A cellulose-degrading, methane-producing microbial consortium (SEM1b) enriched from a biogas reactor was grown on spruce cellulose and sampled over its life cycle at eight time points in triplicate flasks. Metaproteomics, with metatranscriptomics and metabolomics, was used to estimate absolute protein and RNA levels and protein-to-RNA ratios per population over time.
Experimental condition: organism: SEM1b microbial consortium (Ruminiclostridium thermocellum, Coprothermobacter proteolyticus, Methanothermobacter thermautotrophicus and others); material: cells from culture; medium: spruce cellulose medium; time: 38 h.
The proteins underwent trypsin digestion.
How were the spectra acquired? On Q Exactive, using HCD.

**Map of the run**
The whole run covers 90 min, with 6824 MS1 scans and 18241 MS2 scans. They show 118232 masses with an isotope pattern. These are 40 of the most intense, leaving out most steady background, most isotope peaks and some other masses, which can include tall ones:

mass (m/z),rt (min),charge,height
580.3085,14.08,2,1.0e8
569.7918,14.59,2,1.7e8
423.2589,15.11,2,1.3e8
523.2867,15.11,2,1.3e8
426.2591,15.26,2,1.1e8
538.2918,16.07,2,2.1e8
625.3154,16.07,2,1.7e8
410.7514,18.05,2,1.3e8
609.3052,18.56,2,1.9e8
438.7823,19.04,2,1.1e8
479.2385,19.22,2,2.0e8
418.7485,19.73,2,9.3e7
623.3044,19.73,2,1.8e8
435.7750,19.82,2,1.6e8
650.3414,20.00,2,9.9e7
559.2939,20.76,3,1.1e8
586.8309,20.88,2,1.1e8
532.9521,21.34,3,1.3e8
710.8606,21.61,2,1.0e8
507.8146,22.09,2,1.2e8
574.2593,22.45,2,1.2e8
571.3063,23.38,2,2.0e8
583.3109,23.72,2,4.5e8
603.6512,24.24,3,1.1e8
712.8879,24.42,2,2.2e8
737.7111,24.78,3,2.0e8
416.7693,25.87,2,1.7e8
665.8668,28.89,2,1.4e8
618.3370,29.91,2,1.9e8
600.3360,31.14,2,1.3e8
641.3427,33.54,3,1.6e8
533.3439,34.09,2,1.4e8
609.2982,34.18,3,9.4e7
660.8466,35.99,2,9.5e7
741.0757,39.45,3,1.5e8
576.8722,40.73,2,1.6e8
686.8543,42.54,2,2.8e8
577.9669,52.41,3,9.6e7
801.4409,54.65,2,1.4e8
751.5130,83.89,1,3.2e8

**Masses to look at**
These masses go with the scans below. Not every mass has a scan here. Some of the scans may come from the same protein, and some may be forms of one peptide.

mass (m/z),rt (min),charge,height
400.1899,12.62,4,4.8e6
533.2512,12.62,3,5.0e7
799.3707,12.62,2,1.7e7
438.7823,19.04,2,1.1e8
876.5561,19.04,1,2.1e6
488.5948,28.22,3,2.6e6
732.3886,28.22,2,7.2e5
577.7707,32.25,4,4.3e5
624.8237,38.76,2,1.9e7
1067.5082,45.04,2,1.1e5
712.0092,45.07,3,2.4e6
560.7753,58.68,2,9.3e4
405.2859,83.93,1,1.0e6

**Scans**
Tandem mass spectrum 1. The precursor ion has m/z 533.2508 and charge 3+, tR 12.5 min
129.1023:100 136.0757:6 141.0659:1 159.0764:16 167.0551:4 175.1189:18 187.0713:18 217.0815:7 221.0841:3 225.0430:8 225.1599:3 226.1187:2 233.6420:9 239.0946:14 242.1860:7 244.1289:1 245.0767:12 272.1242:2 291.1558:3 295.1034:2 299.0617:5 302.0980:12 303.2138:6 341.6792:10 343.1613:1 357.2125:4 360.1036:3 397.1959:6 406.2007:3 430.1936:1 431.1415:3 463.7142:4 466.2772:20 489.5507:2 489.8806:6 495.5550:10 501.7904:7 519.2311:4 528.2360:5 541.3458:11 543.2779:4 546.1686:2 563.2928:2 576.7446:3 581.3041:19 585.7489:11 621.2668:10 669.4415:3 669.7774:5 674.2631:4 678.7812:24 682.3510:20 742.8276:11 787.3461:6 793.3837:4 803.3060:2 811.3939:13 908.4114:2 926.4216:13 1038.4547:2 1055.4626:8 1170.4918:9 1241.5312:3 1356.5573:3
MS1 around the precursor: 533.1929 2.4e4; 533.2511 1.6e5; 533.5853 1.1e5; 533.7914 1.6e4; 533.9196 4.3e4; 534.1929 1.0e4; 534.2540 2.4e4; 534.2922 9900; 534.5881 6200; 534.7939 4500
Peaks accounted for: 175.12: y_1 | 303.21: y_2 | 466.28: y_3 | 233.64: y_3²⁺ | 581.30: y_4 | 291.16: y_4²⁺ | 682.35: y_5 | 341.68: y_5²⁺ | 811.39: y_6 | 406.20: y_6²⁺ | 926.42: y_7 | 463.71: y_7²⁺ | 1055.46: y_8 | 528.24: y_8²⁺ | 1170.49: y_9 | 585.75: y_9²⁺ | 1241.53: y_10 | 621.27: y_10²⁺ | 1356.56: y_11 | 678.78: y_11²⁺ | 742.83: y_12²⁺ | 495.56: y_12³⁺ | 242.19: b_2 | 357.21: b_3 | 543.28: b_5 | 787.35: b_7 | 563.29: y_4-H2O | 793.38: y_6-H2O | 397.20: y_6-H2O²⁺ | 908.41: y_7-H2O | 519.23: y_8-H2O²⁺ | 576.74: y_9-H2O²⁺ | 669.78: y_11-H2O²⁺ | 225.16: b_2-NH3 | 159.08: int(DA-CO) | 187.07: int(DA) | 217.08: int(TD) | 244.13: int(KD) | 245.08: int(DE) | 302.10: int(DAD) | 360.10: int(DED) | 430.19: int(KDAD) | 431.14: int(DADE) | 136.08: Y immonium
Proposed sequence: LKDADEDETDYKR, 0.99

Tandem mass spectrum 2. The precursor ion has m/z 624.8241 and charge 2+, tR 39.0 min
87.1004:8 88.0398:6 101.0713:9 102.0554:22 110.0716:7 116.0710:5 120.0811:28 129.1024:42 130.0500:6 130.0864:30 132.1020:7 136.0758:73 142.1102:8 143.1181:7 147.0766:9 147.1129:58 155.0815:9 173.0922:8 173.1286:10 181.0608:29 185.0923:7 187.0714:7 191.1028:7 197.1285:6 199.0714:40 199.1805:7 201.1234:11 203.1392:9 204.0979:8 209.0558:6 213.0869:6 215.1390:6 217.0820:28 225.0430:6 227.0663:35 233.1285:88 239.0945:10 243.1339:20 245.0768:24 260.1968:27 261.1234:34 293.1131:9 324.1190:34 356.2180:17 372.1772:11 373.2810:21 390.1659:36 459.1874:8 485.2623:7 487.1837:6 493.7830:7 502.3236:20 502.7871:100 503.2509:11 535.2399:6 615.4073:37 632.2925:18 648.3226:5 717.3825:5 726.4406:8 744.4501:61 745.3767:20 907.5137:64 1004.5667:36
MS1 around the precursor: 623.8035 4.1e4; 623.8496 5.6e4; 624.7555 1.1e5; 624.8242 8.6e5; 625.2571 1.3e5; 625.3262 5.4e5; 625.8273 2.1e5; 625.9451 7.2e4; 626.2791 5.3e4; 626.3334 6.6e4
Peaks accounted for: 147.11: y_1 | 260.20: y_2 | 373.28: y_3 | 502.32: y_4 | 615.41: y_5 | 744.45: y_6 | 907.51: y_7 | 1004.57: y_8 | 502.79: y_8²⁺ | 245.08: b_2 | 129.10: y_1-H2O | 130.09: y_1-NH3 | 726.44: y_6-H2O | 493.78: y_8-H2O²⁺ | 227.07: b_2-H2O | 324.12: b_3-H2O | 487.18: b_4-H2O | 102.06: a_1 | 217.08: a_2 | 185.09: int(DP-CO) | 213.09: int(DP) | 215.14: int(EL-CO) | 233.13: int(PY-CO) | 243.13: int(EL) | 261.12: int(PY) | 293.11: int(YE) | 356.22: int(LEL) | 372.18: int(ELE) | 390.17: int(PYE) | 485.26: int(ELEL) | 503.25: int(PYEL) | 535.24: int(YELE) | 632.29: int(PYELE) | 745.38: int(PYELEL) | 88.04: D immonium | 136.08: Y immonium
Proposed sequence: EDPYELELLK, 0.99

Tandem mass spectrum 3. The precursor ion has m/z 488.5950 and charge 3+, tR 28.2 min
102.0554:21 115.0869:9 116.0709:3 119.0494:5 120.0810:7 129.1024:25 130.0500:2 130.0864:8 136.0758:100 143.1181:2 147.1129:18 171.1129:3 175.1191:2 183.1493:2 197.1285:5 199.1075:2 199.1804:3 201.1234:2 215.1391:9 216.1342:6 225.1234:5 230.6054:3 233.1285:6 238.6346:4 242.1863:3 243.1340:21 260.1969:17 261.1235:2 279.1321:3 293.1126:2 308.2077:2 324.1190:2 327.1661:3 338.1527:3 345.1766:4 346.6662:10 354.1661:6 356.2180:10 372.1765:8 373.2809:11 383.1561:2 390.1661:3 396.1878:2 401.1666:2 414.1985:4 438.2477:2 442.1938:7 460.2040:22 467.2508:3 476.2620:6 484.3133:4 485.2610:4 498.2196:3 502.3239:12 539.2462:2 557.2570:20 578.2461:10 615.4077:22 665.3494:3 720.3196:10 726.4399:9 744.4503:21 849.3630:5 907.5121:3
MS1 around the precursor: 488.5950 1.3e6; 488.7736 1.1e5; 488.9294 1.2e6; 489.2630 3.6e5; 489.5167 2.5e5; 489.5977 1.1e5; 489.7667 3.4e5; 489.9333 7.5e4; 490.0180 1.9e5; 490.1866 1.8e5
Against scan 2, this peptide measures about 215.13 Da heavier. The peaks in common include that scan's y_1, y_2, y_3, y_4, y_5, y_6 and y_7. Shifted by that mass: scan 2's b_2 to 460.20 (b_4 here).
Peaks accounted for: 147.11: y_1 | 260.20: y_2 | 373.28: y_3 | 502.32: y_4 | 615.41: y_5 | 308.21: y_5²⁺ | 744.45: y_6 | 907.51: y_7 | 216.13: b_2 | 345.18: b_3 | 460.20: b_4 | 230.61: b_4²⁺ | 557.26: b_5 | 279.13: b_5²⁺ | 720.32: b_6 | 849.36: b_7 | 129.10: y_1-H2O | 130.09: y_1-NH3 | 242.19: y_2-H2O | 484.31: y_4-H2O | 726.44: y_6-H2O | 199.11: b_2-NH3 | 327.17: b_3-H2O | 442.19: b_4-H2O | 539.25: b_5-H2O | 215.14: int(EL-CO) | 225.12: int(EL-H2O) | 233.13: int(PY-CO) | 243.13: int(EL) | 261.12: int(PY) | 293.11: int(YE) | 354.17: int(ELE-H2O) | 356.22: int(LEL) | 372.18: int(ELE) | 390.17: int(PYE) | 485.26: int(ELEL) | 102.06: E immonium | 136.08: Y immonium
Proposed sequence: SKEDPYELELLK, 0.99

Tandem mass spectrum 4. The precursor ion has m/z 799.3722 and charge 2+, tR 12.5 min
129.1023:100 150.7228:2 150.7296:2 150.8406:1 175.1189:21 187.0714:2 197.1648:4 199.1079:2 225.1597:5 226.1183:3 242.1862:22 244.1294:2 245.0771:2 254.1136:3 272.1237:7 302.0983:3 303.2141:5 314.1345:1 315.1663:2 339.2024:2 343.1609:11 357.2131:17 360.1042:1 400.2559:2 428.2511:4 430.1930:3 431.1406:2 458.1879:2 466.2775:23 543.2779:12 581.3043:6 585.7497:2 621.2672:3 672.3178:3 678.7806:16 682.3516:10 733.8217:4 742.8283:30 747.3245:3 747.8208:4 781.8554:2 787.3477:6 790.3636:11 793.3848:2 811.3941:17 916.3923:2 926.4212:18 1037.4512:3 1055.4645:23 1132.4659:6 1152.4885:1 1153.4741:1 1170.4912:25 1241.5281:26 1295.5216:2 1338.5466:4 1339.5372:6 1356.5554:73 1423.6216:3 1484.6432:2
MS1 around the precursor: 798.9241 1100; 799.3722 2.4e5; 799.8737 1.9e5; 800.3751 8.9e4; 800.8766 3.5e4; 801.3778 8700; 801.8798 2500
The same neutral mass as scan 1, at another charge and at about the same time. Shared peaks include that scan's y_8, y_9, y_9²⁺, y_10, y_10²⁺, y_11, y_11²⁺ and y_12²⁺.
Peaks accounted for: 175.12: y_1 | 303.21: y_2 | 466.28: y_3 | 581.30: y_4 | 682.35: y_5 | 811.39: y_6 | 926.42: y_7 | 1055.46: y_8 | 1170.49: y_9 | 585.75: y_9²⁺ | 1241.53: y_10 | 621.27: y_10²⁺ | 1356.56: y_11 | 678.78: y_11²⁺ | 1484.64: y_12 | 742.83: y_12²⁺ | 242.19: b_2 | 357.21: b_3 | 428.25: b_4 | 543.28: b_5 | 672.32: b_6 | 787.35: b_7 | 916.39: b_8 | 1132.47: b_10 | 1295.52: b_11 | 1423.62: b_12 | 793.38: y_6-H2O | 1037.45: y_8-H2O | 1152.49: y_9-H2O | 1153.47: y_9-NH3 | 1338.55: y_11-H2O | 1339.54: y_11-NH3 | 733.82: y_12-H2O²⁺ | 225.16: b_2-NH3 | 339.20: b_3-H2O | 400.26: a_4 | 790.36: prec-H2O²⁺ | 187.07: int(DA) | 244.13: int(KD) | 245.08: int(DE) | 302.10: int(DAD) | 315.17: int(KDA) | 360.10: int(DED) | 430.19: int(KDAD) | 431.14: int(DADE)
Proposed sequence: LKDADEDETDYKR, 0.99

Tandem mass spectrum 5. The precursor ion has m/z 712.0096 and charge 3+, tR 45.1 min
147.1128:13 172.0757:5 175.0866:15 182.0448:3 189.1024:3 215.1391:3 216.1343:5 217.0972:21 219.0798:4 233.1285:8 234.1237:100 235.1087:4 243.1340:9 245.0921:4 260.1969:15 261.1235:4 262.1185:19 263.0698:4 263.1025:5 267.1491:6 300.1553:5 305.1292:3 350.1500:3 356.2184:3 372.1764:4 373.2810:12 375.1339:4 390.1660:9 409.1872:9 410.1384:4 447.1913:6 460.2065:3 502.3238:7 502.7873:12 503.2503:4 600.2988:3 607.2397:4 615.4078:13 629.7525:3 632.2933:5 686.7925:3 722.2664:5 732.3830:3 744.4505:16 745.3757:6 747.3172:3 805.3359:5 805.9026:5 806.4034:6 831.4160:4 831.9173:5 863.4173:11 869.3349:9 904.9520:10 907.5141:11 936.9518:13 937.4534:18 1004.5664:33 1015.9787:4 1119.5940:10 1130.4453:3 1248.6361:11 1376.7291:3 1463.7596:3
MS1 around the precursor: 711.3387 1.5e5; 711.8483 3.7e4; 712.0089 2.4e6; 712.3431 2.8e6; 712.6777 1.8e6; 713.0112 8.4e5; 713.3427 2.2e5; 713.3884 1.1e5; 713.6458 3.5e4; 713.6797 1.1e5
Compared with scan 3, the neutral mass is about 670.24 Da heavier. The peaks in common include that scan's y_1, y_2, y_3, y_4, y_5, y_6 and y_7. Moved by the same mass: scan 3's b_4 to 1130.45 (b_9 here).
Peaks accounted for: 147.11: y_1 | 260.20: y_2 | 373.28: y_3 | 502.32: y_4 | 615.41: y_5 | 744.45: y_6 | 907.51: y_7 | 1004.57: y_8 | 502.79: y_8²⁺ | 1119.59: y_9 | 1248.64: y_10 | 1376.73: y_11 | 1463.76: y_12 | 732.38: y_12²⁺ | 805.90: y_13²⁺ | 863.42: y_14²⁺ | 936.95: y_15²⁺ | 262.12: b_2 | 409.19: b_3 | 1130.45: b_9 | 831.42: y_14-CH4SO²⁺ | 904.95: y_15-CH4SO²⁺ | 245.09: b_2-NH3 | 234.12: a_2 | 215.14: int(EL-CO) | 216.13: int(SK) | 233.13: int(PY-CO) | 235.11: int(FD-CO) | 243.13: int(EL) | 261.12: int(PY) | 263.07: int(DM[Oxidation]) | 263.10: int(FD) | 356.22: int(LEL) | 372.18: int(ELE) | 390.17: int(PYE) | 410.14: int(FDM[Oxidation]) | 460.21: int(SKED) | 503.25: int(PYEL) | 632.29: int(PYELE) | 745.38: int(PYELEL) | 806.40: y_13²⁺ isotope | 831.92: y_14-CH4SO²⁺ isotope | 937.45: y_15²⁺ isotope
Proposed sequence: NFFDM[Oxidation]SKEDPYELELLK, 0.99

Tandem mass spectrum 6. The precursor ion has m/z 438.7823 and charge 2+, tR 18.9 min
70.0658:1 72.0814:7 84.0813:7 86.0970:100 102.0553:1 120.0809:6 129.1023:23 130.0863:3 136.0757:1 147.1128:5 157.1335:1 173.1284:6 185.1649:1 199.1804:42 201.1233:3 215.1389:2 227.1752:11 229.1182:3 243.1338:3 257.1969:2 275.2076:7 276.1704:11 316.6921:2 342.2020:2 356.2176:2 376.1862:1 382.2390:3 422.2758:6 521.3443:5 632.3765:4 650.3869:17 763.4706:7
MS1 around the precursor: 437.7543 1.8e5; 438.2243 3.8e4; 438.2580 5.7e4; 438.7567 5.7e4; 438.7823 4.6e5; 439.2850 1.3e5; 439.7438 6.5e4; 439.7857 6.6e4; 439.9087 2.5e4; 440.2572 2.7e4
Peaks accounted for: 147.11: y_1 | 275.21: y_2 | 422.28: y_3 | 521.34: y_4 | 650.39: y_5 | 763.47: y_6 | 382.24: y_6²⁺ | 227.18: b_2 | 356.22: b_3 | 129.10: y_1-H2O | 130.09: y_1-NH3 | 257.20: y_2-H2O | 632.38: y_5-H2O | 316.69: y_5-H2O²⁺ | 199.18: a_2 | 201.12: int(EV-CO) | 215.14: int(LE-CO) | 229.12: int(EV) | 243.13: int(LE) | 276.17: int(FK) | 342.20: int(LEV) | 376.19: int(EVF) | 72.08: V immonium | 84.08: K-NH3 immonium | 86.10: L/I immonium | 102.06: E immonium | 120.08: F immonium
Proposed sequence: LLEVFKK, 0.99

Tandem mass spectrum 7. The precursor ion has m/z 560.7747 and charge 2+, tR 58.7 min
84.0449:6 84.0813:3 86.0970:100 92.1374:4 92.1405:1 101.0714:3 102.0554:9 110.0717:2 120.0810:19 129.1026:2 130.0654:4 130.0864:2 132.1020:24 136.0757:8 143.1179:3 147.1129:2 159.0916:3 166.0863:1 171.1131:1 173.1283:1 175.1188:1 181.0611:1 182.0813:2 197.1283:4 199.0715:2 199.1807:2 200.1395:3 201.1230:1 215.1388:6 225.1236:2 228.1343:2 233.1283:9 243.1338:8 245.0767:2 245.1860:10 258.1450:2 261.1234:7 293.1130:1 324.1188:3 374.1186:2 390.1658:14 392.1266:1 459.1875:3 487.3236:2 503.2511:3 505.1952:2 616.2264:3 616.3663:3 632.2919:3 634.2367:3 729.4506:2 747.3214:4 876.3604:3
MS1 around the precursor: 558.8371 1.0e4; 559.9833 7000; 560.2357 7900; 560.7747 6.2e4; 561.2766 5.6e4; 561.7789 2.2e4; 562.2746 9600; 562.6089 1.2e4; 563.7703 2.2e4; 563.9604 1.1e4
Relative to scan 2, the neutral mass is about 128.10 Da lighter. The peaks in common include scan 2's b_2. Moved by the same mass: that scan's y_2 to 132.10 (y_1 here), y_3 to 245.19 (y_2 here).
Peaks accounted for: 132.10: y_1 | 245.19: y_2 | 245.08: b_2 | 505.20: b_4 | 634.24: b_5 | 747.32: b_6 | 876.36: b_7 | 324.12: b_3-H2O | 616.23: b_5-H2O | 102.06: a_1 | 215.14: int(EL-CO) | 225.12: int(EL-H2O) | 233.13: int(PY-CO) | 243.13: int(EL) | 261.12: int(PY) | 293.11: int(YE) | 390.17: int(PYE) | 503.25: int(PYEL) | 632.29: int(PYELE) | 84.04: E-H2O immonium | 86.10: L/I immonium | 136.08: Y immonium
Proposed sequence: EDPYELELL, 0.99

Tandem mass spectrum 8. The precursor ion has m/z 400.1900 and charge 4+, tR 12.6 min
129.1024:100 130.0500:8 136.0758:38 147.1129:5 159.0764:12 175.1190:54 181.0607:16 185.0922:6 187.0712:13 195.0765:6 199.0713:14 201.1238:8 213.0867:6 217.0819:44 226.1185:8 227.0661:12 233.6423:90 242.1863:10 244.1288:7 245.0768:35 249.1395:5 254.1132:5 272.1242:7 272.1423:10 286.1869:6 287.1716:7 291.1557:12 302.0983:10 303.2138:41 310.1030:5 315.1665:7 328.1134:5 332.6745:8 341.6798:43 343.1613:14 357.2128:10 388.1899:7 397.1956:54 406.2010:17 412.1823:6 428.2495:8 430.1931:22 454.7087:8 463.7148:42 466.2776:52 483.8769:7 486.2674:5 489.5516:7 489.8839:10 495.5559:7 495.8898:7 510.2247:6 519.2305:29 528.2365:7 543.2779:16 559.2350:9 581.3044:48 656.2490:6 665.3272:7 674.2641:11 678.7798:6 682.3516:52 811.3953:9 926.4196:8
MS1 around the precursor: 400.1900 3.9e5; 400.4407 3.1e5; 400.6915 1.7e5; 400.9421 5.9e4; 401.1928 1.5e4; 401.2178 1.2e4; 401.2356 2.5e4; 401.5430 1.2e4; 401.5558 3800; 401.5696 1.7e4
Same neutral mass as scan 1, in a different charge state and at about the same time. Recurring here: that scan's y_5²⁺, y_6, y_6²⁺, y_7, y_7²⁺, y_8²⁺, y_11²⁺ and y_12³⁺.
Peaks accounted for: 175.12: y_1 | 303.21: y_2 | 466.28: y_3 | 233.64: y_3²⁺ | 581.30: y_4 | 291.16: y_4²⁺ | 682.35: y_5 | 341.68: y_5²⁺ | 811.40: y_6 | 406.20: y_6²⁺ | 926.42: y_7 | 463.71: y_7²⁺ | 528.24: y_8²⁺ | 678.78: y_11²⁺ | 495.56: y_12³⁺ | 242.19: b_2 | 357.21: b_3 | 428.25: b_4 | 543.28: b_5 | 272.14: b_5²⁺ | 286.19: y_2-NH3 | 665.33: y_5-NH3 | 332.67: y_5-H2O²⁺ | 397.20: y_6-H2O²⁺ | 454.71: y_7-H2O²⁺ | 519.23: y_8-H2O²⁺ | 159.08: int(DA-CO) | 187.07: int(DA) | 199.07: int(TD-H2O) | 217.08: int(TD) | 227.07: int(DE-H2O) | 244.13: int(KD) | 245.08: int(DE) | 302.10: int(DAD) | 315.17: int(KDA) | 430.19: int(KDAD) | 136.08: Y immonium | 495.89: y_12³⁺ isotope
Proposed sequence: LKDADEDETDYKR, 0.99

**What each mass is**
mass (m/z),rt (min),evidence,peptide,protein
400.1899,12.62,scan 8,LKDADEDETDYKR,pfp
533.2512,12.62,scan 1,LKDADEDETDYKR,pfp
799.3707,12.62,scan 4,LKDADEDETDYKR,pfp
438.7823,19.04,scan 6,LLEVFKK,pfp
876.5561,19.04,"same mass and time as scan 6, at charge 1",LLEVFKK,pfp
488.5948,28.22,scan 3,SKEDPYELELLK,pfp
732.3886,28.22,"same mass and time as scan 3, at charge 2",SKEDPYELELLK,pfp
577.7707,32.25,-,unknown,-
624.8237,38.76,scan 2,EDPYELELLK,pfp
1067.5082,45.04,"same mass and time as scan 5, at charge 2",NFFDM[Oxidation]SKEDPYELELLK,pfp
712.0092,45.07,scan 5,NFFDM[Oxidation]SKEDPYELELLK,pfp
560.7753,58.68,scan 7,EDPYELELL,pfp
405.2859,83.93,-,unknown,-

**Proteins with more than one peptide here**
- Scans 1, 2, 3, 4, 5, 6, 7 and 8: 6 peptides of Pyrophosphate--fructose 6-phosphate 1-phosphotransferase (pfp, A3DCA6, Acetivibrio thermocellus). These scans cover residues 54-70 and 84-103 of its 415 residues.